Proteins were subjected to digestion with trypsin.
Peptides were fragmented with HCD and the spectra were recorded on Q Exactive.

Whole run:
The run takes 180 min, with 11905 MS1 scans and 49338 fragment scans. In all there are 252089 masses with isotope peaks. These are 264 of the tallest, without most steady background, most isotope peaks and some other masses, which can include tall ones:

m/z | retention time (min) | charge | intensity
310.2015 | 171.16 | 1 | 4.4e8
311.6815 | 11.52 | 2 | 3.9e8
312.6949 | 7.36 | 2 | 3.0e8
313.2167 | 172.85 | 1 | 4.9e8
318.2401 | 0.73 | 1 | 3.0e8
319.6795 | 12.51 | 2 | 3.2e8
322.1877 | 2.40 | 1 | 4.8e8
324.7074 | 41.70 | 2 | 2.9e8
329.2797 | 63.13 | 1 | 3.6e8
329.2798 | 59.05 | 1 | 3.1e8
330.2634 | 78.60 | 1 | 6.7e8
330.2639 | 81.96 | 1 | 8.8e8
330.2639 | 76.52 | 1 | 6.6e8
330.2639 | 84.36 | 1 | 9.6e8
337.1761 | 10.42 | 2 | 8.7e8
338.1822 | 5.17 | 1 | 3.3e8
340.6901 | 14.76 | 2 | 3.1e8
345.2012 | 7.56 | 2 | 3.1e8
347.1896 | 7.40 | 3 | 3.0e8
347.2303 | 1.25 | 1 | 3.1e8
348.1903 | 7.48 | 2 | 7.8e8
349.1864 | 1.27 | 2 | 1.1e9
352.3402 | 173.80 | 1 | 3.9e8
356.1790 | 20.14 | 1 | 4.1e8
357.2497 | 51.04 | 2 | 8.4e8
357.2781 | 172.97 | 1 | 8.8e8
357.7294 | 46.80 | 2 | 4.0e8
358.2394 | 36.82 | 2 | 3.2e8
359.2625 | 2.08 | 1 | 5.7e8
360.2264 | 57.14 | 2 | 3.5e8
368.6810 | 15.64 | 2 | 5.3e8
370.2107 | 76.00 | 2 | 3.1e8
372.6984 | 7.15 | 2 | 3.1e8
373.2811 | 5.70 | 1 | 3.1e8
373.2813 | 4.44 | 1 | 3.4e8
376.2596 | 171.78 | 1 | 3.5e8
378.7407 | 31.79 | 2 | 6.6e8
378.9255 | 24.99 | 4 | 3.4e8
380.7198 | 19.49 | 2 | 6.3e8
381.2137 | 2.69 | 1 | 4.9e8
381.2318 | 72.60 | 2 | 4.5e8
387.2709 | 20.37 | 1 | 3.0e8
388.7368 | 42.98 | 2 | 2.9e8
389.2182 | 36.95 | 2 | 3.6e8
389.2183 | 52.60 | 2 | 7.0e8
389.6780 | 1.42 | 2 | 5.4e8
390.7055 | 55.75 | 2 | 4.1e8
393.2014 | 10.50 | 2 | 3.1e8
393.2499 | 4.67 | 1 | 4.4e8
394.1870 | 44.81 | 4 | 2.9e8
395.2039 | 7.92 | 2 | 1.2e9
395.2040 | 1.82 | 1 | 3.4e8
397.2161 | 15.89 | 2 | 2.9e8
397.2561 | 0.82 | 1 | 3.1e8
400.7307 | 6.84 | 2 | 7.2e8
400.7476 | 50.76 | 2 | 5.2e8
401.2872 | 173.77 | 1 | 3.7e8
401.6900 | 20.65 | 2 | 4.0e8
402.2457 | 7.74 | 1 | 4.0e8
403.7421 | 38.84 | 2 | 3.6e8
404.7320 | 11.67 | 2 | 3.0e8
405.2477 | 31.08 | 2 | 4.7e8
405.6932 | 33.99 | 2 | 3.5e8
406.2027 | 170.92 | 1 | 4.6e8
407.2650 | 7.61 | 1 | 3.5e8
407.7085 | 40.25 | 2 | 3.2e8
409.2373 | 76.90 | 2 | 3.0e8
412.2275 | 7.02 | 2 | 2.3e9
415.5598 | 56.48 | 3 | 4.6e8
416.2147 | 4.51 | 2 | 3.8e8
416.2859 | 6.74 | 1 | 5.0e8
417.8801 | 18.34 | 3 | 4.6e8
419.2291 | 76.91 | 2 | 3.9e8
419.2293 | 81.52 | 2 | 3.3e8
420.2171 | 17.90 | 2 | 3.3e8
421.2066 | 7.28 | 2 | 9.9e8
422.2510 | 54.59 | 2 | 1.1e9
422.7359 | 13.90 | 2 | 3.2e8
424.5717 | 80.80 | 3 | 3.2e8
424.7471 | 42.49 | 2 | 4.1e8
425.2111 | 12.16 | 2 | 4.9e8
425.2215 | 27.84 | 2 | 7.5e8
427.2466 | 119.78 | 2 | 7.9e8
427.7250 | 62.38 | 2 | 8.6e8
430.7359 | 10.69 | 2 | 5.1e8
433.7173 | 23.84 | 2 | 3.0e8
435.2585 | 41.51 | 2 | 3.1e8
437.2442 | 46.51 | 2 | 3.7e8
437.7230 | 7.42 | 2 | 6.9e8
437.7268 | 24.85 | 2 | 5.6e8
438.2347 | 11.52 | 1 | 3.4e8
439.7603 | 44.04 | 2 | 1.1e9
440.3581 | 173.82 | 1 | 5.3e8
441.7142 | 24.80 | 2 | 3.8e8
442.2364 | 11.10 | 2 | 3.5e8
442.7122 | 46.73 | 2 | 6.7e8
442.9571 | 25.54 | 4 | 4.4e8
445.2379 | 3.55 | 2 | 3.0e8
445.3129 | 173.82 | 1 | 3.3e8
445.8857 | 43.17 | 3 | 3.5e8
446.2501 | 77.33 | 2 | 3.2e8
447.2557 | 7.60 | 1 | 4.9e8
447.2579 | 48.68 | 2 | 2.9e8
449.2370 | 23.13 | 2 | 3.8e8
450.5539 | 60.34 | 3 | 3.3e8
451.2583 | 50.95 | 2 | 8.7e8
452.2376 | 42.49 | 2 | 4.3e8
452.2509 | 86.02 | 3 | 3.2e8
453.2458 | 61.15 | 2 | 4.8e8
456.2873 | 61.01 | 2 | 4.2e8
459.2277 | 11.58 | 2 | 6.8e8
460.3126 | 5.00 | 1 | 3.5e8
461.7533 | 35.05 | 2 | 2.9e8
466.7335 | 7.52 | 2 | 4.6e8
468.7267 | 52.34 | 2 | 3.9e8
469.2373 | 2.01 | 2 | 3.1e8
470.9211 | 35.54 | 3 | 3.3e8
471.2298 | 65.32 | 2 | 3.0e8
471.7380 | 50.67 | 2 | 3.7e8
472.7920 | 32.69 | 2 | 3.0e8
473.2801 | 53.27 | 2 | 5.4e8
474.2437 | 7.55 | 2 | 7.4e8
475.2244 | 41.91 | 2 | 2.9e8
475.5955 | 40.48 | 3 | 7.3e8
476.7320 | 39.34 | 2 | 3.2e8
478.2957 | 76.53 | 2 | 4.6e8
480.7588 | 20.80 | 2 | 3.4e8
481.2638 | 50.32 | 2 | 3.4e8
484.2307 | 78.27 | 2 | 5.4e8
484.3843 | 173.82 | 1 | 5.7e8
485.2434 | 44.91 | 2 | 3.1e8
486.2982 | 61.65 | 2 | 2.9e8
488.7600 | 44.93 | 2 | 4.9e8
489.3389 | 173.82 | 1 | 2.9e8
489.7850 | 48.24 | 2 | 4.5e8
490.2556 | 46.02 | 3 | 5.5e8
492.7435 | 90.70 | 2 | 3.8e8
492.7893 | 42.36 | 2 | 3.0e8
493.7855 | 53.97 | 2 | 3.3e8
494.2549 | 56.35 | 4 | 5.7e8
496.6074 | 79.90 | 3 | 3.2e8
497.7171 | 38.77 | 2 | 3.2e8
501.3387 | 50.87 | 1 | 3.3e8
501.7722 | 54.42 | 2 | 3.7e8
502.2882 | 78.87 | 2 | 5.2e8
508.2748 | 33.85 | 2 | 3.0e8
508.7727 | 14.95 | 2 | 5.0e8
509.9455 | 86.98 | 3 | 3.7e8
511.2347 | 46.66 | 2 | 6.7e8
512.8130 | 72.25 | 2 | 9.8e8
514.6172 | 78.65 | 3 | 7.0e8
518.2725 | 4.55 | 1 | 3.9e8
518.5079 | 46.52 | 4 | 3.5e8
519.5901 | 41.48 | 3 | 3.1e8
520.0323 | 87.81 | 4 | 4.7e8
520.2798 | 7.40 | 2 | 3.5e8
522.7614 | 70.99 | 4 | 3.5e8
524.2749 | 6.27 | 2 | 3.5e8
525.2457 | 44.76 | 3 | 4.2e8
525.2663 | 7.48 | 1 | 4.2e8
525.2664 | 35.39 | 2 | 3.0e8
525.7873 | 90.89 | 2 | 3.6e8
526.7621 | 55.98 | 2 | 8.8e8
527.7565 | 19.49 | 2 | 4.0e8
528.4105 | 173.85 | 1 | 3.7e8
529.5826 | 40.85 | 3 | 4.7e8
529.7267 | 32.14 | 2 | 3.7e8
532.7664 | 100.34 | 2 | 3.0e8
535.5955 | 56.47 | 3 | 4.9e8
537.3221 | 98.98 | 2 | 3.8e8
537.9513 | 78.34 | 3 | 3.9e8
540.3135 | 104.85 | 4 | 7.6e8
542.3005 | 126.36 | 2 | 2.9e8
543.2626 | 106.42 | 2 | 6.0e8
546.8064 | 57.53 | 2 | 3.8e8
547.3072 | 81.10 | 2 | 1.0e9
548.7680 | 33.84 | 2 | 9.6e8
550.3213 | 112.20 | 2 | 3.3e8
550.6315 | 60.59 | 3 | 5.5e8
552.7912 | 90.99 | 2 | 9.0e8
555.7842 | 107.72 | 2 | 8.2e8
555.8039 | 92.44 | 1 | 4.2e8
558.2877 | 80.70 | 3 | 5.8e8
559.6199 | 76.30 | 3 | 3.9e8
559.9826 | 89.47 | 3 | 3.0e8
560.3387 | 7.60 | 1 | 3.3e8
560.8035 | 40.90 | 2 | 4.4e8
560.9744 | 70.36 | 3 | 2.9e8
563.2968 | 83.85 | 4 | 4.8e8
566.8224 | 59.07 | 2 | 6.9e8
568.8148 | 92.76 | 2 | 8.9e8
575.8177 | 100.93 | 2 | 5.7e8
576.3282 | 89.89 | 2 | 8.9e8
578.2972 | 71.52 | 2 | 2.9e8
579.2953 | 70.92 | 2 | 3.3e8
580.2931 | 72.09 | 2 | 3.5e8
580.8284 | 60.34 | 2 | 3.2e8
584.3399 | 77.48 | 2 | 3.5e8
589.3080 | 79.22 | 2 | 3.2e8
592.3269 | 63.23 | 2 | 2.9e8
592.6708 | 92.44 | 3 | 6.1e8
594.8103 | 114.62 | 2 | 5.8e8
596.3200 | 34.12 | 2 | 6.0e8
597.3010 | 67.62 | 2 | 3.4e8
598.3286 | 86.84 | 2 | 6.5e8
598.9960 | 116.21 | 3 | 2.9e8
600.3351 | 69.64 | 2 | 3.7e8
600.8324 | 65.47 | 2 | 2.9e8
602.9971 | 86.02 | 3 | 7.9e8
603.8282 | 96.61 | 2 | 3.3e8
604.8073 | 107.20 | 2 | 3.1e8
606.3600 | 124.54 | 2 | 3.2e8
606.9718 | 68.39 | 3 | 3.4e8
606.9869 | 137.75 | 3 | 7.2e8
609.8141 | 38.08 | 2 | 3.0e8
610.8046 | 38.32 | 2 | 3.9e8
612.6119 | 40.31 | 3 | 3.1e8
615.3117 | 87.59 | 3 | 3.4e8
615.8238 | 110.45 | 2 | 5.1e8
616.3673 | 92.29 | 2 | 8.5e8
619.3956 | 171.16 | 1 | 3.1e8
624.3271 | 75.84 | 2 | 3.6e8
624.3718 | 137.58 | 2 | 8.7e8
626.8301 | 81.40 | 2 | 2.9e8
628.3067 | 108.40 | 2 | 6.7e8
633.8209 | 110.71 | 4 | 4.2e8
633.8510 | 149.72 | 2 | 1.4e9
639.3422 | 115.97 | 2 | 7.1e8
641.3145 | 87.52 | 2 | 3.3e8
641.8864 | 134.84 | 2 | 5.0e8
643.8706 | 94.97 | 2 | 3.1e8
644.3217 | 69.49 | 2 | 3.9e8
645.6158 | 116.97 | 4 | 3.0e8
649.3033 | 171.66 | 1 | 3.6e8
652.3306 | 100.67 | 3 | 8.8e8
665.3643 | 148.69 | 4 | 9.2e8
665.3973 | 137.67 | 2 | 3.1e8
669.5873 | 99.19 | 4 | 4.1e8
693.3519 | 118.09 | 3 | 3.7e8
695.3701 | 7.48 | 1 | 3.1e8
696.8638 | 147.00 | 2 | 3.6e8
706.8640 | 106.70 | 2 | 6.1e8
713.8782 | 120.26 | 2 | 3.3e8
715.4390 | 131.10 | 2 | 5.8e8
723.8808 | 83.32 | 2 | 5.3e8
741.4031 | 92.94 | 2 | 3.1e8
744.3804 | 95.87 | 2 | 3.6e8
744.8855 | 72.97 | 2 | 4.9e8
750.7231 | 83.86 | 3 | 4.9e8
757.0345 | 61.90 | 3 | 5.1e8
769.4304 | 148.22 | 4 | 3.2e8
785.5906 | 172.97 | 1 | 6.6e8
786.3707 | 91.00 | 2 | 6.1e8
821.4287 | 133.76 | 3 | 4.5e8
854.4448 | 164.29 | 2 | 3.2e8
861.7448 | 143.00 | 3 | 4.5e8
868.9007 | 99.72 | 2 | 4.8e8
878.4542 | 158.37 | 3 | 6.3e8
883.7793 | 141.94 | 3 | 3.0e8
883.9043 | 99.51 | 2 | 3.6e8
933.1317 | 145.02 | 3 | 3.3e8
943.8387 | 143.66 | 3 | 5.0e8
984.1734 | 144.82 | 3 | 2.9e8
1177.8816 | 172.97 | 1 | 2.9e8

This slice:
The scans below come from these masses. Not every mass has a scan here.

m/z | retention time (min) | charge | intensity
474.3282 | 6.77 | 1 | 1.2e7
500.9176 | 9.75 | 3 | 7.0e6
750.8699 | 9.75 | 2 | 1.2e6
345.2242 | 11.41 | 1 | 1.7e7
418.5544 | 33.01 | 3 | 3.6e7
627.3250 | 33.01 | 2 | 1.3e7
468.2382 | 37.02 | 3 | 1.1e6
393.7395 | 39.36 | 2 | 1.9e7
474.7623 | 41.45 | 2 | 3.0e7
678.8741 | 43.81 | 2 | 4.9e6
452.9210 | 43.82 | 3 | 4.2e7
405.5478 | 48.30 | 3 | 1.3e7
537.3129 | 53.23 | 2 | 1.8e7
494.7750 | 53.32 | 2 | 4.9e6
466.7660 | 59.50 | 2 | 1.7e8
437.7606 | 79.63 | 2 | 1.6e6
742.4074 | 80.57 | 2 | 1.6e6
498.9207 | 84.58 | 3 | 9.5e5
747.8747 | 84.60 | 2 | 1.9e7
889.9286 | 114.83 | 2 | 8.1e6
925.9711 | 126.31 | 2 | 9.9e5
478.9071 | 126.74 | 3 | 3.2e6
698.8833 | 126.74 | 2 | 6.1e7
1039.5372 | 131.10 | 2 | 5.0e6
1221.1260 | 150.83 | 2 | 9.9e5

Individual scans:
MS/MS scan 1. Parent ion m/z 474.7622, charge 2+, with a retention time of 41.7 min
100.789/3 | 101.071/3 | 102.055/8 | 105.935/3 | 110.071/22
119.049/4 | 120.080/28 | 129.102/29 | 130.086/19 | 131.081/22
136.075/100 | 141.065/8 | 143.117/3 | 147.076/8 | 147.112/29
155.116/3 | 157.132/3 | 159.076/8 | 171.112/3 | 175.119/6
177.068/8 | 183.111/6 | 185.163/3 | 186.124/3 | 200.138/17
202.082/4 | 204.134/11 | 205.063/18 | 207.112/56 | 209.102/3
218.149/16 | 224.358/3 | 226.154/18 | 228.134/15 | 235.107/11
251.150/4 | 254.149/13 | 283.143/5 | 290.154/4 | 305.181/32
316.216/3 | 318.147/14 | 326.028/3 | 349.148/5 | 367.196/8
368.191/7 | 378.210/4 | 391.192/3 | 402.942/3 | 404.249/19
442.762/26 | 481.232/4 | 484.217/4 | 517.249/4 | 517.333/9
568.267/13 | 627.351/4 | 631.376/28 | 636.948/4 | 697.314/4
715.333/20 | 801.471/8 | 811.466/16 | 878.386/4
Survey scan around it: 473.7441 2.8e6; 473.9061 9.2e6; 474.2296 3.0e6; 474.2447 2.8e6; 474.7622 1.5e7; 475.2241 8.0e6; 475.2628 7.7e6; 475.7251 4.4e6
Leading candidate: M(ox)GINIVSAK
ID confidence: almost certain
Also possible: none
Peak identities:
y1-18	129.102
y1-17	130.086
b2-64	141.065
y1	147.112
a2	177.068
y2-18	200.138
b2	205.063
y2	218.149
b3-64	254.149
a3	290.154
y3	305.181
b3	318.147
b4-64	368.191
y4	404.249
p-64(2+)	442.762
y5	517.333
y6	631.376

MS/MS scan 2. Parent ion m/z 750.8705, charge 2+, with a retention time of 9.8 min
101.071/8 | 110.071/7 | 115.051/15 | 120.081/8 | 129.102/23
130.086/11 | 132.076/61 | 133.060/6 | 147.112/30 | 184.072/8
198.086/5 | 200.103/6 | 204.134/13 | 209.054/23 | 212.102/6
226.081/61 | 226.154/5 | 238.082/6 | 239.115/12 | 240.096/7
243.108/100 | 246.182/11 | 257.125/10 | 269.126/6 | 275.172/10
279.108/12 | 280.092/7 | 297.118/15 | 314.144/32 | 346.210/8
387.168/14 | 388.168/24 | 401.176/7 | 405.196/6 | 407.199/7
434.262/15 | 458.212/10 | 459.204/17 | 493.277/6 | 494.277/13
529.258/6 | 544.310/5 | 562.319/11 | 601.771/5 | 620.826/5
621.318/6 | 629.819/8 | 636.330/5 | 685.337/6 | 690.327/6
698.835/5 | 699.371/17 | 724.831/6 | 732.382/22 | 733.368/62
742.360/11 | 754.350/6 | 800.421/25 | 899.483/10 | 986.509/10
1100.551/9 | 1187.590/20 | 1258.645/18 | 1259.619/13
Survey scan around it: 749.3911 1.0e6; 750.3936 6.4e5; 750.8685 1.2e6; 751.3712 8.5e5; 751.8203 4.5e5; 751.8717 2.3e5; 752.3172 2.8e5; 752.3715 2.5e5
Leading candidate: NQASNSVTHQSTVK
ID confidence: almost certain
Also possible: none
Peak identities:
immonium Q	101.071
immonium H	110.071
y1-18	129.102
y1-17	130.086
y1	147.112
internal-QA	200.103
b2-17	226.081
internal-TH	239.115
b2	243.108
y2	246.182
b3-17	297.118
b3	314.144
b4	401.176
y4	434.262
y5-18	544.310
y5	562.319
y12-18(2+)	620.826
y12-17(2+)	621.318
y12(2+)	629.819
y13-17(2+)	685.337
y6	699.371
p-17(2+)	742.360
y7	800.421
y8	899.483
y9	986.509
y10	1100.551
y11	1187.590
y12	1258.645

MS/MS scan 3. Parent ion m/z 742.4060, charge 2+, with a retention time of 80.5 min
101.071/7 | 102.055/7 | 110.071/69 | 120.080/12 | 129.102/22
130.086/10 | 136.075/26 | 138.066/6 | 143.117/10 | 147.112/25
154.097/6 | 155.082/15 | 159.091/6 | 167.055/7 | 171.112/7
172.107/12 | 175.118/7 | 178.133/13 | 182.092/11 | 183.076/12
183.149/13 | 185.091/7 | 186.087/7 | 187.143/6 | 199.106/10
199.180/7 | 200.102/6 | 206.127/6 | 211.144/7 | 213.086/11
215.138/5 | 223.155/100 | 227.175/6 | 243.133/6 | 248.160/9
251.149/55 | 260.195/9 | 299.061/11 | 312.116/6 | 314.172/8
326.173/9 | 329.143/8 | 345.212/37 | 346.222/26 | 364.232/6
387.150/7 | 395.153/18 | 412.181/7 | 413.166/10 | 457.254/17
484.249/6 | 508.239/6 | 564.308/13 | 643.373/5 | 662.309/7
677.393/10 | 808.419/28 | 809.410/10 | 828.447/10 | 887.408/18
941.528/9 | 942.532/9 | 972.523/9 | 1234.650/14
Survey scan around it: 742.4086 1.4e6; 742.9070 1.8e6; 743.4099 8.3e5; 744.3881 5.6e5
Leading candidate: QAETILNAANIPTK
ID confidence: almost certain
Also possible: none
Peak identities:
a1	101.071
immonium E	102.055
y1-18	129.102
y1-17	130.086
y1	147.112
a2	172.107
b2-18	182.092
b2-17	183.076
b2	200.102
y2	248.160
b3-17	312.116
b3	329.143
y3	345.212
b4-18	412.181
b4-17	413.166
y6	643.373
y8	828.447
y9	941.528
y9 M+1	942.532

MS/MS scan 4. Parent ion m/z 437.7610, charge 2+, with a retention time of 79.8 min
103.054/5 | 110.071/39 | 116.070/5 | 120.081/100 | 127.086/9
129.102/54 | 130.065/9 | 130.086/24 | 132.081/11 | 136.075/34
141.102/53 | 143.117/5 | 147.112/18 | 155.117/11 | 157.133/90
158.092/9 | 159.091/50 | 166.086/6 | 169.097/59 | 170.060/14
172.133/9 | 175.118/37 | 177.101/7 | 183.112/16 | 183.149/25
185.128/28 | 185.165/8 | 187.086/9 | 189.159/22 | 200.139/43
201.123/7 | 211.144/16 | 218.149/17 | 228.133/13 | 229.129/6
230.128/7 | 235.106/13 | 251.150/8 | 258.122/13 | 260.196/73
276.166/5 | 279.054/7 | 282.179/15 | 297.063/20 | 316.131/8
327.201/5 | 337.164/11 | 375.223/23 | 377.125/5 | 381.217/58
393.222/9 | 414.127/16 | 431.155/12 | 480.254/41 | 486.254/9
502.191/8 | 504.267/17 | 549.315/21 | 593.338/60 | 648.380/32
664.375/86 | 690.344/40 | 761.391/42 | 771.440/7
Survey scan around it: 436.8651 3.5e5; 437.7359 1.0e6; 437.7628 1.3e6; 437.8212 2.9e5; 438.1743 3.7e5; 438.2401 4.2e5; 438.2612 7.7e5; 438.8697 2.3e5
Leading candidate: LPALSFAR
ID confidence: almost certain
Also possible: none
Peak identities:
immonium F	120.081
y1-17	158.092
y1	175.118
a2	183.149
b2	211.144
y2-17	229.129
b3	282.179
y7(2+)	381.217
y3	393.222
y4	480.254
y5	593.338
y6	664.375

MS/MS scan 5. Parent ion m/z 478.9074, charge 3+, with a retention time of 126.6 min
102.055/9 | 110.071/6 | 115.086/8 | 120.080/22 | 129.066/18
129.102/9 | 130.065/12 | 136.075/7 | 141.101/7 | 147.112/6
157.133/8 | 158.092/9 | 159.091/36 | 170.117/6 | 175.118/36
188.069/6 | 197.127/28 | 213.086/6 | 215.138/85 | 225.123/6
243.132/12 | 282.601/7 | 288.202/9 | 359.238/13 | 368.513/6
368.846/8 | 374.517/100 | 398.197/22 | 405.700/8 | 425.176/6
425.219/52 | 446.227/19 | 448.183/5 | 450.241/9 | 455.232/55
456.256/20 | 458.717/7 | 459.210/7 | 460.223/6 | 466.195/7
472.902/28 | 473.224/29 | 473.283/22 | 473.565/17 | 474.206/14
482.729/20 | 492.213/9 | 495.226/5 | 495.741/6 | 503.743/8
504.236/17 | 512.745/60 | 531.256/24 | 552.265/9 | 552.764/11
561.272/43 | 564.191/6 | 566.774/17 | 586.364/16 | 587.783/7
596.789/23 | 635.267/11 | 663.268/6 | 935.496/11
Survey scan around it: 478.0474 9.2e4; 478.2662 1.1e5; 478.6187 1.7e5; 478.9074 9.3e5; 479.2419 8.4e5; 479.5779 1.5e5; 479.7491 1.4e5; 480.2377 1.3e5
Leading candidate: EIAPDVWINAIR + a calcium ion in place of two protons (+37.947 Da) (site open)
ID confidence: highly likely
Also possible: none
Peak identities:
a1	102.055
y1-17	158.092
immonium W	159.091
y1	175.118
a2	215.138
b2-18	225.123
b2	243.132
y2	288.202
y3	359.238
y9(3+)	374.517
y10(3+)	398.197
y4-17	456.256
p-18(3+)	472.902
p-17(3+)	473.224
y4	473.283
y8-18(2+)	503.743
y8-17(2+)	504.236
y8(2+)	512.745
y9-18(2+)	552.265
y9-17(2+)	552.764
y9(2+)	561.272
b5	564.191
y5	586.364
y10-18(2+)	587.783
y10(2+)	596.789
a6	635.267
b6	663.268

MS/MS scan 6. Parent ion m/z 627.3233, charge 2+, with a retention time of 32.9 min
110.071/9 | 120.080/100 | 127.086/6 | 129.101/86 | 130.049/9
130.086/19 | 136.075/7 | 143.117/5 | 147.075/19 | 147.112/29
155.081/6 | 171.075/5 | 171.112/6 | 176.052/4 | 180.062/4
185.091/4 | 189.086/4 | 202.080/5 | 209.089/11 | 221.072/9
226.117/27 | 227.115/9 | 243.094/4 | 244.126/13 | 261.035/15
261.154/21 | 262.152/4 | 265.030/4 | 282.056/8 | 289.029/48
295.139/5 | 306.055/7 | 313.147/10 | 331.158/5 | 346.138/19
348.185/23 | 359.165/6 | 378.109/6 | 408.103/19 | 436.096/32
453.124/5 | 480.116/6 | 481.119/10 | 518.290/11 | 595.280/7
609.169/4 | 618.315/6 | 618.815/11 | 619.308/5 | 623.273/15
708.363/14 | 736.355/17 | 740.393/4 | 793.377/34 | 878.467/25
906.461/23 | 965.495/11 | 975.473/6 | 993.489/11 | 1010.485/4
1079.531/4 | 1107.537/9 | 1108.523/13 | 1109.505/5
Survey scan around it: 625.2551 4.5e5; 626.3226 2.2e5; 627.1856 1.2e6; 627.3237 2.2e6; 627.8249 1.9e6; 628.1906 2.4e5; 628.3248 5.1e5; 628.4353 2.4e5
Leading candidate: SRDTYIGLSNK
ID confidence: almost certain
Also possible: none
Peak identities:
y1-18	129.101
y1-17	130.086
immonium Y	136.075
y1	147.112
b2-17	227.115
y2-17	244.126
y2	261.154
y3-17	331.158
y3	348.185
b3	359.165
y5	518.290
a5	595.280
p-18(2+)	618.315
p-17(2+)	618.815
b5	623.273
a6	708.363
b6	736.355
b7	793.377
a8	878.467
b8	906.461
a9	965.495
b9-18	975.473
b9	993.489
b10	1107.537

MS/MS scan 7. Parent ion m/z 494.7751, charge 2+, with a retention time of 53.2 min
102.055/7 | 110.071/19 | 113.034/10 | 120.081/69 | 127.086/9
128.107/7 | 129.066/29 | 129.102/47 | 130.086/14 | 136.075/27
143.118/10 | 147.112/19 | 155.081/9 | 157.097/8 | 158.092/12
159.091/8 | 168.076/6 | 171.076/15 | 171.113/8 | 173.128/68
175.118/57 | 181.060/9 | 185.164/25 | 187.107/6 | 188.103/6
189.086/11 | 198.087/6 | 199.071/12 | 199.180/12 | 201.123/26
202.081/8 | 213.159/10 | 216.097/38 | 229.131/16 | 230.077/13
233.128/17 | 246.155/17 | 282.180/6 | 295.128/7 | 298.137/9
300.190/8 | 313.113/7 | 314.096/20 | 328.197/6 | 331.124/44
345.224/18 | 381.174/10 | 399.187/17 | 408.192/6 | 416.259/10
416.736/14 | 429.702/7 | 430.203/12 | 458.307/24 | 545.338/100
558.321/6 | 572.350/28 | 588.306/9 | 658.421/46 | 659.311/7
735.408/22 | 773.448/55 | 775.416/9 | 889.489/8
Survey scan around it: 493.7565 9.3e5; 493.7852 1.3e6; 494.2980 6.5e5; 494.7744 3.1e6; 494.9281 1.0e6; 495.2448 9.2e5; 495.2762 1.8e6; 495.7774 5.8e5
Leading candidate: TNDLSLVAR
ID confidence: almost certain
Also possible: none
Peak identities:
internal-VA-28	143.118
y1-17	158.092
internal-VA	171.113
internal-LS-28	173.128
y1	175.118
internal-LV-28	185.164
a2	188.103
b2-18	198.087
b2-17	199.071
internal-LS	201.123
internal-ND-28	202.081
internal-LV	213.159
b2	216.097
y2-17	229.131
internal-ND	230.077
y2	246.155
internal-SLV-18	282.180
internal-SLV	300.190
b3-18	313.113
b3-17	314.096
y3-17	328.197
b3	331.124
y3	345.224
y4	458.307
y5	545.338
y6	658.421
y7	773.448

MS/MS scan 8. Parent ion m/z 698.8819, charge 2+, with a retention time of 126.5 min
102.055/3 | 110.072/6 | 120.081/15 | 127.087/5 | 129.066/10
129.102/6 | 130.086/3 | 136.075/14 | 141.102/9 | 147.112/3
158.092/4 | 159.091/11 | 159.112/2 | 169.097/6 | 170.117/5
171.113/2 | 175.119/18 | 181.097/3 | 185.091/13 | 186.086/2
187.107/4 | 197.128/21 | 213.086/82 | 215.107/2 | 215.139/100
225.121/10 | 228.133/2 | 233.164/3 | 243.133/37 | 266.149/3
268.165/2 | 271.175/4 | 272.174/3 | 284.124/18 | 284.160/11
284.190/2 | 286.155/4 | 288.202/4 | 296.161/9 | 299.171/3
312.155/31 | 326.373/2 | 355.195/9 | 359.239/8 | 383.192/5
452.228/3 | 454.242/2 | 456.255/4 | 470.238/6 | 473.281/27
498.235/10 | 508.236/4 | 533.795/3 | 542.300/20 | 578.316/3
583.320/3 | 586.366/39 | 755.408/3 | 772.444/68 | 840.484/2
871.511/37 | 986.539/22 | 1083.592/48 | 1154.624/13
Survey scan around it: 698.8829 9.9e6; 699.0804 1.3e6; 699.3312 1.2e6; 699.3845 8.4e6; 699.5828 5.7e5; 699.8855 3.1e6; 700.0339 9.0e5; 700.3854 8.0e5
Against scan 5, the neutral mass is about 37.95 Da lighter. Shared peaks include that scan's b2, y1, y2, y3, y4 and y5. Moved by the same mass, divided by the ion's charge: scan 5's y9(2+) to 542.300.
Leading candidate: EIAPDVWINAIR
ID confidence: almost certain
Also possible: none
Peak identities:
a1	102.055
internal-AP-28	141.102
y1-17	158.092
immonium W	159.091
internal-AP	169.097
y1	175.119
internal-PD-28	185.091
internal-NA	186.086
internal-PD	213.086
a2	215.139
b2-18	225.121
internal-IN	228.133
b2	243.133
y2-17	271.175
internal-APD	284.124
internal-VW	286.155
y2	288.202
b3-18	296.161
internal-INA	299.171
internal-PDV	312.155
y3	359.239
internal-APDV	383.192
y4-17	456.255
y4	473.281
internal-PDVW	498.235
b5-18	508.236
y9(2+)	542.300
y5	586.366
y6	772.444
y7	871.511
y8	986.539
y9	1083.592
y10	1154.624

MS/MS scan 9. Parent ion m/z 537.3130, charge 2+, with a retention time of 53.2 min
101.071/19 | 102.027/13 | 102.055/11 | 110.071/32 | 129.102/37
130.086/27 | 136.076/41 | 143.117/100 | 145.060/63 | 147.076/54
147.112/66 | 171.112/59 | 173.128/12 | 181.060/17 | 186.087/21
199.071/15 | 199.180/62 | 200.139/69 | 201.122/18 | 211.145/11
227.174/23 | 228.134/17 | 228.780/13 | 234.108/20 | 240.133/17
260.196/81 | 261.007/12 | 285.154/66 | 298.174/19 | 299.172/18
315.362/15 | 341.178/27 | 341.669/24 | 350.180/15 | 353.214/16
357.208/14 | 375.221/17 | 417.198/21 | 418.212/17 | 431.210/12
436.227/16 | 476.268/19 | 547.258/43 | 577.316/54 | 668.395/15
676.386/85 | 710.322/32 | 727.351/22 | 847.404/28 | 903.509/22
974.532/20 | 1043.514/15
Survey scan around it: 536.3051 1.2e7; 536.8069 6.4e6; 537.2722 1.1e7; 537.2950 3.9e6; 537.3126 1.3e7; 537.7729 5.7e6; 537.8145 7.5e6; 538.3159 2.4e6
Leading candidate: VANIVTTDIK
ID confidence: almost certain
Also possible: none
Peak identities:
y1-18	129.102
y1-17	130.086
a2	143.117
y1	147.112
b2	171.112
y2	260.196
b3	285.154
internal-ANI	299.172
y3-18	357.208
y3	375.221
internal-VTTD	417.198
internal-TTDI	431.210
y4	476.268
y5	577.316
y6	676.386
y8	903.509

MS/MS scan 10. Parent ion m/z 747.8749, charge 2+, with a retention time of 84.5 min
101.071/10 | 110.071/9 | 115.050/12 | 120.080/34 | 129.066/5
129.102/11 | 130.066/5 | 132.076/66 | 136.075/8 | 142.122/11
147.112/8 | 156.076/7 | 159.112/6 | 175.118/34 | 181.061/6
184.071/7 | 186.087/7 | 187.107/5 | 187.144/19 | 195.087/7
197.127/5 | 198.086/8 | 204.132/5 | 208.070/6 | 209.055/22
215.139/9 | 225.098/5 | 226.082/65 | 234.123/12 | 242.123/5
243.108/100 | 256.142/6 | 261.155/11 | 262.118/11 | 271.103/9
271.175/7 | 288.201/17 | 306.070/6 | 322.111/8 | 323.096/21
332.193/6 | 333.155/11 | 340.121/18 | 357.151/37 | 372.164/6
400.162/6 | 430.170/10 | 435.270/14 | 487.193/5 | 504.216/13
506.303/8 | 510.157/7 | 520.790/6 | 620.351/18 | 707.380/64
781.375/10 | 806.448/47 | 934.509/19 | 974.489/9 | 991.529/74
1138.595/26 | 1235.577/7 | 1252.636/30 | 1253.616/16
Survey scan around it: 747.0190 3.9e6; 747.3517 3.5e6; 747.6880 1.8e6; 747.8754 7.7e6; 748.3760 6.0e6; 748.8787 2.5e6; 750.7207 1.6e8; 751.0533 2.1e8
Leading candidate: NQNFGQVSNAFIR
ID confidence: almost certain
Also possible: none
Peak identities:
immonium Q	101.071
immonium F	120.080
internal-VS-28	159.112
y1	175.118
internal-GQ	186.087
internal-VS	187.107
b2-18	225.098
b2-17	226.082
internal-NF-28	234.123
b2	243.108
internal-NF	262.118
y2-17	271.175
y2	288.201
internal-AFI	332.193
internal-FGQ	333.155
b3-17	340.121
b3	357.151
y3	435.270
b4-17	487.193
b4	504.216
y4	506.303
y5	620.351
y6	707.380
y7	806.448
y8	934.509
y9	991.529
y10	1138.595
y11	1252.636

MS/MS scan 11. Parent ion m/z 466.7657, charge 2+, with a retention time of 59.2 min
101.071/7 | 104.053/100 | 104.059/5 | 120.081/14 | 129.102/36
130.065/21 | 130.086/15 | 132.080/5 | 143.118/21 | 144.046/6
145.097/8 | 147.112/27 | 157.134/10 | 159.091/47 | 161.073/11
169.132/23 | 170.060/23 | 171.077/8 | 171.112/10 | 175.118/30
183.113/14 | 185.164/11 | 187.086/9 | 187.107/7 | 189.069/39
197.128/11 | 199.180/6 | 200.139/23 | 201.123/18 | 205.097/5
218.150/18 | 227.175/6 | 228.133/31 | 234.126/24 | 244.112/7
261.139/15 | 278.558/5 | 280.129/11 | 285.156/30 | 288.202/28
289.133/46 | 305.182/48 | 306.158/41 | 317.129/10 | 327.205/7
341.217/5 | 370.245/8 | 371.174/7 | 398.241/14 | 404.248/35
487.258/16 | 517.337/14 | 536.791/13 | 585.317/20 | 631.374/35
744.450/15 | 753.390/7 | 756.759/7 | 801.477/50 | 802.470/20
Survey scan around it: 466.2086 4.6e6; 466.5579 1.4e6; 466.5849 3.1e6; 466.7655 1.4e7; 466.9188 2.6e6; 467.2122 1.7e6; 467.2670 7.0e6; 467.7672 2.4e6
Compared with scan 1, this peptide measures about 15.99 Da lighter. Shared peaks include that scan's y1, y2, y3, y4, y5 and y6. Moved by the same mass: that scan's b2 to 189.069.
Leading candidate: MGINIVSAK
ID confidence: almost certain
Also possible: none
Peak identities:
immonium M	104.053
y1-18	129.102
y1-17	130.086
y1	147.112
a2	161.073
b2	189.069
y2-18	200.139
y2-17	201.123
y2	218.150
internal-GIN	285.156
y3	305.182
internal-INI	341.217
internal-GINI	398.241
y4	404.248
y5	517.337
y6	631.374
y7	744.450
y8	801.477

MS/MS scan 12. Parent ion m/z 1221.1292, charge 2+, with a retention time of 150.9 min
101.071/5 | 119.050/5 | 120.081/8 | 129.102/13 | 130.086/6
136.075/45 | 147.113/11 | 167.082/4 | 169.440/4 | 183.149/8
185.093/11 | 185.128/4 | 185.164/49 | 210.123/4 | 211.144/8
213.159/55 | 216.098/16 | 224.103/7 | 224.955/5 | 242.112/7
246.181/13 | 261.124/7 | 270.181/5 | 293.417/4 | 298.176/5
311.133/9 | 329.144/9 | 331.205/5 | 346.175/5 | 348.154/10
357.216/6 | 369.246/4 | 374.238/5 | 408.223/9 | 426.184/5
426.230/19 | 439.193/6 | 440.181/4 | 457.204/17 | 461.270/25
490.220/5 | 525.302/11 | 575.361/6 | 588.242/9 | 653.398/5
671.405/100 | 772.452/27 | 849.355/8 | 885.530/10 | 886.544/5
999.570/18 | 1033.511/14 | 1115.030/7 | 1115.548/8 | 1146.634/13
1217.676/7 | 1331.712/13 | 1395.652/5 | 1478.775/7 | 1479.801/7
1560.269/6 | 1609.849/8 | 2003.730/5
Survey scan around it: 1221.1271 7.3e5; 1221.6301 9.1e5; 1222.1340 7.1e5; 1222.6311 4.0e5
Leading candidate: VIYPSGSQMFNAFNLTPLSQVK
ID confidence: almost certain
Also possible: none
Peak identities:
immonium Q	101.071
immonium F	120.081
y1-18	129.102
y1-17	130.086
immonium Y	136.075
y1	147.113
internal-PS-18	167.082
internal-PL-28	183.149
internal-PS	185.093
a2	185.164
internal-PL	211.144
b2	213.159
internal-SQ	216.098
internal-PSG-18	224.103
internal-PSG	242.112
y2	246.181
internal-YP	261.124
internal-PLS	298.176
internal-PSGS	329.144
internal-YPS	348.154
y3-17	357.216
y3	374.238
internal-NLTP	426.230
internal-PSGSQ	457.204
y4	461.270
internal-PLSQV	525.302
internal-PSGSQM	588.242
y6-18	653.398
y6	671.405
y7	772.452
y8	885.530
y9	999.570
y19(2+)	1033.511
y20(2+)	1115.030
y10	1146.634
y11	1217.676
y12	1331.712
y13	1478.775
y14	1609.849

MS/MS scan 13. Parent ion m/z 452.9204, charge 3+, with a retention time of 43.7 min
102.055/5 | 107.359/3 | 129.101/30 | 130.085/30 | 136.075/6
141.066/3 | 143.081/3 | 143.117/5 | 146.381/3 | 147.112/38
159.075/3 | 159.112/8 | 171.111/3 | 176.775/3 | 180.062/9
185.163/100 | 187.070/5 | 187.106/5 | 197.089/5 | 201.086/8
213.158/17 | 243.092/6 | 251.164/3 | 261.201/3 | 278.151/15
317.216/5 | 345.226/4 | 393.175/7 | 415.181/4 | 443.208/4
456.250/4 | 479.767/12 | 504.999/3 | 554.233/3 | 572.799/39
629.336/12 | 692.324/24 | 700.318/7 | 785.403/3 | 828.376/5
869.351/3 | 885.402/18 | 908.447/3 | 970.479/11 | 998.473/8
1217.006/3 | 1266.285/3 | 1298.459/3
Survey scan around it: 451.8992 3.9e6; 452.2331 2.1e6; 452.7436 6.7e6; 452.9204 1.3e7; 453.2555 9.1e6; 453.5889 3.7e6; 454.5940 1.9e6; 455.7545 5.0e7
Leading candidate: VIGELRDEQGIK
ID confidence: highly likely
Also possible: none
Peak identities:
immonium E	102.055
y1-18	129.101
y1-17	130.085
internal-IG-28	143.117
y1	147.112
internal-GE-28	159.075
y3(2+)	159.112
internal-IG	171.111
a2	185.163
internal-GE	187.070
b2	213.158
y3	317.216
internal-GELR	456.250
y8(2+)	479.767
y10(2+)	572.799
y11(2+)	629.336

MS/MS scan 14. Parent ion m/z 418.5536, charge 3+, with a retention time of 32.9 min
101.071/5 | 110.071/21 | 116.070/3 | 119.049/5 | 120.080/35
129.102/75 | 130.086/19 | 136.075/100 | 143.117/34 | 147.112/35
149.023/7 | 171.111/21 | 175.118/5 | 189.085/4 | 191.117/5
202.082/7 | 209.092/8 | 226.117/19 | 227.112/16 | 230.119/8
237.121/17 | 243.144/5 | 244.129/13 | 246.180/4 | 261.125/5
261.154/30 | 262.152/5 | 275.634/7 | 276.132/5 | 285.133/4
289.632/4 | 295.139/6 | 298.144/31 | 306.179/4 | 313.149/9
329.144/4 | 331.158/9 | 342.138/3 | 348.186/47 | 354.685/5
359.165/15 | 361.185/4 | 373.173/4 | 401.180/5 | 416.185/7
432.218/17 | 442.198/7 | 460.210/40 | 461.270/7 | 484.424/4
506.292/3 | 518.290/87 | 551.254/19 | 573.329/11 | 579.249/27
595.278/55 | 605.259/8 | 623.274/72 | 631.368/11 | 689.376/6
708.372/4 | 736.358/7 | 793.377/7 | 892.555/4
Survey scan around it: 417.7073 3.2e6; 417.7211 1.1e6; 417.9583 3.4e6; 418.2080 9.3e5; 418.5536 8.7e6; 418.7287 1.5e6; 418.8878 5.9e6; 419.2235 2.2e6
The same neutral mass as scan 6, in a different charge state and at about the same time. Recurring here: scan 6's b3, b5, b6, b7, y1, y2, y3 and y5.
Leading candidate: SRDTYIGLSNK
ID confidence: almost certain
Also possible: none
Peak identities:
y1-18	129.102
y1-17	130.086
immonium Y	136.075
internal-IG-28	143.117
y1	147.112
internal-IG	171.111
internal-SN	202.082
b2-17	227.112
y2-18	243.144
y2-17	244.129
y2	261.154
y3-17	331.158
b3-17	342.138
y3	348.186
b3	359.165
a4	432.218
b4-18	442.198
b4	460.210
y4	461.270
y5	518.290
a5	595.278
b5-18	605.259
b5	623.274
y6	631.368
b6	736.358
b7	793.377

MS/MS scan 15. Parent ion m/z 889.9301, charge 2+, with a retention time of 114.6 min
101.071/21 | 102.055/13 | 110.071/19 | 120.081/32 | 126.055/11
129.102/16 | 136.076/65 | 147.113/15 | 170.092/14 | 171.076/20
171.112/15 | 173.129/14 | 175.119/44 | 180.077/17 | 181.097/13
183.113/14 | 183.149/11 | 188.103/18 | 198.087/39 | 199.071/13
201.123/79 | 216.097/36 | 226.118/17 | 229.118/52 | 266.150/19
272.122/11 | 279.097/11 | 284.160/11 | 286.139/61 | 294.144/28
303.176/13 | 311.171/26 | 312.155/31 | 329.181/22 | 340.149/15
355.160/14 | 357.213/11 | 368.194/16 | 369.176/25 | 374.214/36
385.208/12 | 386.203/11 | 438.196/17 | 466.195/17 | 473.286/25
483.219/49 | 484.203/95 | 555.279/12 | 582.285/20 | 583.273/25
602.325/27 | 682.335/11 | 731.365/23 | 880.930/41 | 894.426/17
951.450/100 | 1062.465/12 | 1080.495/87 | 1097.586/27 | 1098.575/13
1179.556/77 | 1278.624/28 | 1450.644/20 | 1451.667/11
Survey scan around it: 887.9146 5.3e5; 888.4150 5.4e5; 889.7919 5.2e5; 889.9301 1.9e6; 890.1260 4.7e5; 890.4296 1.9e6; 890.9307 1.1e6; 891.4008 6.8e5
Leading candidate: QSLGDVVEGYEEVAQR
ID confidence: almost certain
Also possible: none
Peak identities:
a1	101.071
immonium E	102.055
immonium Y	136.076
internal-LG	171.112
internal-SL-28	173.129
y1	175.119
internal-SL-18	183.113
a2	188.103
b2-18	198.087
b2-17	199.071
internal-SL	201.123
b2	216.097
internal-VE	229.118
internal-GDV	272.122
internal-LGD	286.139
y2	303.176
b3-18	311.171
b3-17	312.155
b3	329.181
b4-18	368.194
b4-17	369.176
y3	374.214
internal-LGDV	385.208
b4	386.203
y4	473.286
b5-18	483.219
b5-17	484.203
b6-18	582.285
b6-17	583.273
y5	602.325
b7-17	682.335
y6	731.365
p-18(2+)	880.930
y7	894.426
y8	951.450
y9	1080.495
y10	1179.556
y11	1278.624

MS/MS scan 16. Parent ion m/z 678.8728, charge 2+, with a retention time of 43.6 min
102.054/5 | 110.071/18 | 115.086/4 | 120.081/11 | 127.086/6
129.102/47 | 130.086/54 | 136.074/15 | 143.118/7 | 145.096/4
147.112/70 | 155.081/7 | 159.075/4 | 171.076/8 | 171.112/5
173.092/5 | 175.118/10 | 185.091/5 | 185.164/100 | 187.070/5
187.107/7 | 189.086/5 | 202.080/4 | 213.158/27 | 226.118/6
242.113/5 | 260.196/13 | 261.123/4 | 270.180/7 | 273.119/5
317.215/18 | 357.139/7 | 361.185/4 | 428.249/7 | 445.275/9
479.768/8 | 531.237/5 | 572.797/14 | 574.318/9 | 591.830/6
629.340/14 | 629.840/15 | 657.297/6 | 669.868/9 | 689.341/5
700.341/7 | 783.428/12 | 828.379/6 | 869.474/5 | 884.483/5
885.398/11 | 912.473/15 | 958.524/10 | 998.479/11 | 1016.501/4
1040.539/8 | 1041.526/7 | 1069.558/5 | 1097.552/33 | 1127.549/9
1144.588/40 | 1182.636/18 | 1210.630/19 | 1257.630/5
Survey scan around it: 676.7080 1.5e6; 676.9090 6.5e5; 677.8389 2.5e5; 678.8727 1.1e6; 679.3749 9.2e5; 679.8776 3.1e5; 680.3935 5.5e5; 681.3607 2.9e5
Same neutral mass as scan 13, at another charge and at about the same time. Shared peaks include that scan's b2, y1, y3, y8(2+), y10(2+) and y11(2+).
Leading candidate: VIGELRDEQGIK
ID confidence: almost certain
Also possible: none
Peak identities:
immonium E	102.054
y1-18	129.102
y1-17	130.086
internal-IG-28	143.118
y1	147.112
internal-GE-28	159.075
internal-IG	171.112
a2	185.164
internal-GE	187.070
b2	213.158
y2	260.196
b3	270.180
y3	317.215
y4-17	428.249
y4	445.275
y8(2+)	479.768
y10(2+)	572.797
y5	574.318
y11(2+)	629.340
y11(2+) M+1	629.840
p-18(2+)	669.868
y6	689.341
b7	783.428
a8	884.483
b8	912.473
y8	958.524
b9	1040.539
y9-18	1069.558
b10	1097.552
y10-17	1127.549
y10	1144.588
a11	1182.636
b11	1210.630

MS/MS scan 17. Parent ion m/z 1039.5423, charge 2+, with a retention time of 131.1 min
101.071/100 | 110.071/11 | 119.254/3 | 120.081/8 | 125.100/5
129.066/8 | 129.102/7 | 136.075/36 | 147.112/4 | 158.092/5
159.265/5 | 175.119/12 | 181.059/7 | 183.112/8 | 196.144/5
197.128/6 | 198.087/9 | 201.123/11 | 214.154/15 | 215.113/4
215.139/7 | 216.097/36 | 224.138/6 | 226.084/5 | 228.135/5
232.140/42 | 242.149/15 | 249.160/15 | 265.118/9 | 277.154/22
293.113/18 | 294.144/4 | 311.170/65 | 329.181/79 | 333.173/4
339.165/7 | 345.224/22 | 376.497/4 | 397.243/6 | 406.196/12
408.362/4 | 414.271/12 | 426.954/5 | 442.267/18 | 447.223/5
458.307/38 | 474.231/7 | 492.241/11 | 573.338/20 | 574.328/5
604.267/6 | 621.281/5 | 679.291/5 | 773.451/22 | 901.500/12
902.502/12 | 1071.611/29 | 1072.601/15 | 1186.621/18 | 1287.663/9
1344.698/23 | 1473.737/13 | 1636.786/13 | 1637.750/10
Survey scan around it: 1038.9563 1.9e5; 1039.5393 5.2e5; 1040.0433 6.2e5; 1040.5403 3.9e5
Leading candidate: ISQIYEGTN(deam)GIQSLDLLGR
ID confidence: highly likely
Also possible: none
Peak identities:
immonium Q	101.071
immonium Y	136.075
y1-17	158.092
y1	175.119
b2-18	183.112
internal-SQ-18	198.087
b2	201.123
internal-QI-28	214.154
y2-17	215.113
internal-SQ	216.097
y2	232.140
internal-QI	242.149
internal-IY-28	249.160
internal-YE-28	265.118
internal-IY	277.154
internal-YE	293.113
b3-18	311.170
b3	329.181
y3	345.224
internal-IYE	406.196
a4	414.271
b4	442.267
y4	458.307
internal-SQIY	492.241
y5	573.338
y7	773.451
y8	901.500
y8 M+1	902.502
y10	1071.611
y11	1186.621
y13	1344.698
y14	1473.737
y15	1636.786

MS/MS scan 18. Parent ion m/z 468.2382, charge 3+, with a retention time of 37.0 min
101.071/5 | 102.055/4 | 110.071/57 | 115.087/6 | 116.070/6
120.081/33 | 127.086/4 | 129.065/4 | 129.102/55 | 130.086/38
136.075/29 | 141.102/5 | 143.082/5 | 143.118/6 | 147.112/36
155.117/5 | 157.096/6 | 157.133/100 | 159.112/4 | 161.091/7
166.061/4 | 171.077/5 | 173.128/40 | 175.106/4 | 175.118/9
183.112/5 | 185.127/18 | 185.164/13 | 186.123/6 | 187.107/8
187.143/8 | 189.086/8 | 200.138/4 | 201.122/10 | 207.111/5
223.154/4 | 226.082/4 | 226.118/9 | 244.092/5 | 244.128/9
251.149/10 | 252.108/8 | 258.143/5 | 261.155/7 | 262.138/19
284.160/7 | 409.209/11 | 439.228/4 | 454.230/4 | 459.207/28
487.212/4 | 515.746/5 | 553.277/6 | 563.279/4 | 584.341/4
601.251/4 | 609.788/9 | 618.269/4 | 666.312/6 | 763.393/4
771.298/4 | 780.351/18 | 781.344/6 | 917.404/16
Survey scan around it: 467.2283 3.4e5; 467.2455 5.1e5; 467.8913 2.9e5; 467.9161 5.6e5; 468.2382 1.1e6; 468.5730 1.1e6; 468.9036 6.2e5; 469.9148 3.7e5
Leading candidate: ALSTIHNEQFDK
ID confidence: almost certain
Also possible: none
Peak identities:
immonium Q	101.071
immonium E	102.055
immonium H	110.071
immonium F	120.081
y1-18	129.102
y1-17	130.086
y1	147.112
a2	157.133
internal-ST-28	161.091
internal-ST-18	171.077
internal-LS-28	173.128
internal-LS-18	183.112
b2	185.127
internal-ST	189.086
internal-LS	201.122
internal-IH-28	223.154
internal-NE-18	226.082
internal-NE	244.092
y2-18	244.128
internal-IH	251.149
internal-HN	252.108
y2	262.138
y3	409.209
internal-STIH	439.228
y7(2+)	459.207
y8(2+)	515.746
y10(2+)	609.788
y5	666.312
y6	780.351
y7	917.404

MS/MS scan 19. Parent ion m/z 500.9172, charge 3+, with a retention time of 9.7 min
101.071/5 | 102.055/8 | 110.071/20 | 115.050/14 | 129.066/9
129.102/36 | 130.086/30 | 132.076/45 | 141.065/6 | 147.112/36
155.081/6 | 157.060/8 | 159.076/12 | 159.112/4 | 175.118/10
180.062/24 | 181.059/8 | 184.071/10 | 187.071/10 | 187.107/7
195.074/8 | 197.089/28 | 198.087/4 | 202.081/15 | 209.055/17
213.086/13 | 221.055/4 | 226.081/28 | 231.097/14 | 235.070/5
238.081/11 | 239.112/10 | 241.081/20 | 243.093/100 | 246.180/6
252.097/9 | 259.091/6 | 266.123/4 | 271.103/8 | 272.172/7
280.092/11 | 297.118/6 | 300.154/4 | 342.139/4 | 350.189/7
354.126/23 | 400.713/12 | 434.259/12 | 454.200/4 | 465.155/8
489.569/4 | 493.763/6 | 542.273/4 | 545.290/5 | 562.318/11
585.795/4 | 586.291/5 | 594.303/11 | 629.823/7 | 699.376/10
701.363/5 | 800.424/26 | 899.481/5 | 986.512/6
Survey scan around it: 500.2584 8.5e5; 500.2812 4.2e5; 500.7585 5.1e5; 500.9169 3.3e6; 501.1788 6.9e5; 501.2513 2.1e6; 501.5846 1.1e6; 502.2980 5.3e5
The same neutral mass as scan 2, in a different charge state and at about the same time. Shared peaks include scan 2's y2, y4, y5, y6, y7, y8, y9 and y12(2+).
Leading candidate: NQASNSVTHQSTVK
ID confidence: almost certain
Also possible: none
Peak identities:
immonium Q	101.071
immonium H	110.071
y1-18	129.102
y1-17	130.086
y1	147.112
b2-17	226.081
y2	246.180
b3-17	297.118
y6(2+)	350.189
y7(2+)	400.713
y4	434.259
internal-THQS	454.200
y9(2+)	493.763
y10-17(2+)	542.273
y5-17	545.290
y5	562.318
y11-17(2+)	585.795
y11(2+)	594.303
y12(2+)	629.823
y6	699.376
y7	800.424
y8	899.481
y9	986.512

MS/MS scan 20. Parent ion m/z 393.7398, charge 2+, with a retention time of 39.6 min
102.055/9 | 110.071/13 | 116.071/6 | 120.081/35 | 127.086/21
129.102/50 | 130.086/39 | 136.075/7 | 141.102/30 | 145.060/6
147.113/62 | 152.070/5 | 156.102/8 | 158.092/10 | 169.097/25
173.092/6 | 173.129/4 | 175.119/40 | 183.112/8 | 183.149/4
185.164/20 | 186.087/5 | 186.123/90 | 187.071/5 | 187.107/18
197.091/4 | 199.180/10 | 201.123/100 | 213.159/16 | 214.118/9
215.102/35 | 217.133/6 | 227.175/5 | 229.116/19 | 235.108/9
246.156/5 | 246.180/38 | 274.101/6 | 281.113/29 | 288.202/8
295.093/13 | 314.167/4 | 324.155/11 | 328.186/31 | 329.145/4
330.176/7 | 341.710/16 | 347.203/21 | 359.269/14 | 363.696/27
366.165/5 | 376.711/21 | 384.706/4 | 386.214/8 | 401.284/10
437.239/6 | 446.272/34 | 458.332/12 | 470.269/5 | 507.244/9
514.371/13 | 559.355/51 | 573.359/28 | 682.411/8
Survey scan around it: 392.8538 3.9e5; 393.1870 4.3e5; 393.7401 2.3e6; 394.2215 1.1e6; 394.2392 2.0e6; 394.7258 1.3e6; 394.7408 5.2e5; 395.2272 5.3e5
Leading candidate: NVDVLVK
ID confidence: highly likely
Also possible: none
Peak identities:
y1-18	129.102
y1-17	130.086
y1	147.113
a2	186.123
b2-17	197.091
b2	214.118
y2	246.180
internal-VDV	314.167
internal-DVL	328.186
b3	329.145
y4	458.332
y5	573.359

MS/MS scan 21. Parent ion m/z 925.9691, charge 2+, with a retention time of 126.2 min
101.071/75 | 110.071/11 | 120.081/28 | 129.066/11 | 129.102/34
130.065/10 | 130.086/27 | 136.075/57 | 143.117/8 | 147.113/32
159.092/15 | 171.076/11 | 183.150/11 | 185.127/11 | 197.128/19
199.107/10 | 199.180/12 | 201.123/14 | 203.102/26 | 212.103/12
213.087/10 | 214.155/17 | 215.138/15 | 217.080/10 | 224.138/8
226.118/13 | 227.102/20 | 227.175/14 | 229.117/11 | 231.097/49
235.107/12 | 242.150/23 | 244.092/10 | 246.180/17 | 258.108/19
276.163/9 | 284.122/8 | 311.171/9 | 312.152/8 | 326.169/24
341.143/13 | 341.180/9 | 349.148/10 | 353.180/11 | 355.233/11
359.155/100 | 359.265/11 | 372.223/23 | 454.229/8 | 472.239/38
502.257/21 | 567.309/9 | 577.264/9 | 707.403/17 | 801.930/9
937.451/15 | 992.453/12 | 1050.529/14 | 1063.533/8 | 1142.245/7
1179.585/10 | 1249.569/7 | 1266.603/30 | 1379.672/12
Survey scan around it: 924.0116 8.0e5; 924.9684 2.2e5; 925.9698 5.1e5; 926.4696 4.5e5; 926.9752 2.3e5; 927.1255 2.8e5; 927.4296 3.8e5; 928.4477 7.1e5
Leading candidate: TEQLLSEIDDGYQLVK
ID confidence: almost certain
Also possible: none
Peak identities:
immonium Q	101.071
y1-18	129.102
y1-17	130.086
immonium Y	136.075
y1	147.113
internal-LL-28	199.180
internal-LS	201.123
a2	203.102
b2-18	213.087
internal-QL-28	214.155
internal-SE	217.080
internal-LL	227.175
internal-ID	229.117
b2	231.097
internal-QL	242.150
y2	246.180
internal-EQ	258.108
b3-18	341.143
internal-GYQ	349.148
internal-QLL	355.233
b3	359.155
y3	359.265
b4-18	454.229
b4	472.239
b5-18	567.309
y6	707.403
y8	937.451
y10	1179.585
y11	1266.603

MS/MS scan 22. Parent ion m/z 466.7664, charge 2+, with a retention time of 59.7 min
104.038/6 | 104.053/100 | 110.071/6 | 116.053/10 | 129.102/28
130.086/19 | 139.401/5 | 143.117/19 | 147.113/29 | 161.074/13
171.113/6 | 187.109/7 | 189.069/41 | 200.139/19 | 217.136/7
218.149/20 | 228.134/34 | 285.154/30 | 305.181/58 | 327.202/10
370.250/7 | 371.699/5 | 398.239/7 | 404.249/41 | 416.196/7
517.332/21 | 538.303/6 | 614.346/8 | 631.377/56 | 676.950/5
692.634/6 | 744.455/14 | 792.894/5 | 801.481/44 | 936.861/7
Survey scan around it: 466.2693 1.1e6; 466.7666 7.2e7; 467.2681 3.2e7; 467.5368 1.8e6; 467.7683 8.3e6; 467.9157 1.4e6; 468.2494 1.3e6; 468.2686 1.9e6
The same precursor as scan 11. The peaks in common include scan 11's y1, y2, y3, y4, y5, y6, y7 and y8.
Leading candidate: MGINIVSAK
ID confidence: almost certain
Also possible: none
Peak identities:
immonium M	104.053
y1-18	129.102
y1-17	130.086
internal-GI-28	143.117
y1	147.113
a2	161.074
internal-GI	171.113
internal-VS	187.109
b2	189.069
y2-18	200.139
y2	218.149
internal-IN	228.134
internal-GIN	285.154
y3	305.181
internal-NIV	327.202
internal-GINI	398.239
y4	404.249
b4	416.196
y5	517.332
y6-17	614.346
y6	631.377
y7	744.455
y8	801.481

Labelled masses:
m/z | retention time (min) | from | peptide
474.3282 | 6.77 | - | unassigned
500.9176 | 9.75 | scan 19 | NQASNSVTHQSTVK
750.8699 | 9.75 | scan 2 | NQASNSVTHQSTVK
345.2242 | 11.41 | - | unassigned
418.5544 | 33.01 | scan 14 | SRDTYIGLSNK
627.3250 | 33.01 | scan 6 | SRDTYIGLSNK
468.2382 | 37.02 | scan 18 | ALSTIHNEQFDK
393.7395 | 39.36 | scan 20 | NVDVLVK
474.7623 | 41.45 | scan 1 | M(ox)GINIVSAK
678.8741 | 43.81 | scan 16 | VIGELRDEQGIK
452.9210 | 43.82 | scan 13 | VIGELRDEQGIK
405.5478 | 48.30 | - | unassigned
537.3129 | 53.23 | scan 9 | VANIVTTDIK
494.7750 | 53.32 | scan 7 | TNDLSLVAR
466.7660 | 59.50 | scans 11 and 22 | MGINIVSAK
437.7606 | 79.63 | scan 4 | LPALSFAR
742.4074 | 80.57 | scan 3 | QAETILNAANIPTK
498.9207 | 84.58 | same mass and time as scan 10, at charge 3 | NQNFGQVSNAFIR
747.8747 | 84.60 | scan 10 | NQNFGQVSNAFIR
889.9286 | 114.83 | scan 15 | QSLGDVVEGYEEVAQR
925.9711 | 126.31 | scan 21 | TEQLLSEIDDGYQLVK
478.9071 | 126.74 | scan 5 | EIAPDVWINAIR and a calcium ion in place of two protons (+37.947 Da), position not fixed by the fragments
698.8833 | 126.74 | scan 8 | EIAPDVWINAIR
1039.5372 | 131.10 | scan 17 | ISQIYEGTN(deam)GIQSLDLLGR
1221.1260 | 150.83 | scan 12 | VIYPSGSQMFNAFNLTPLSQVK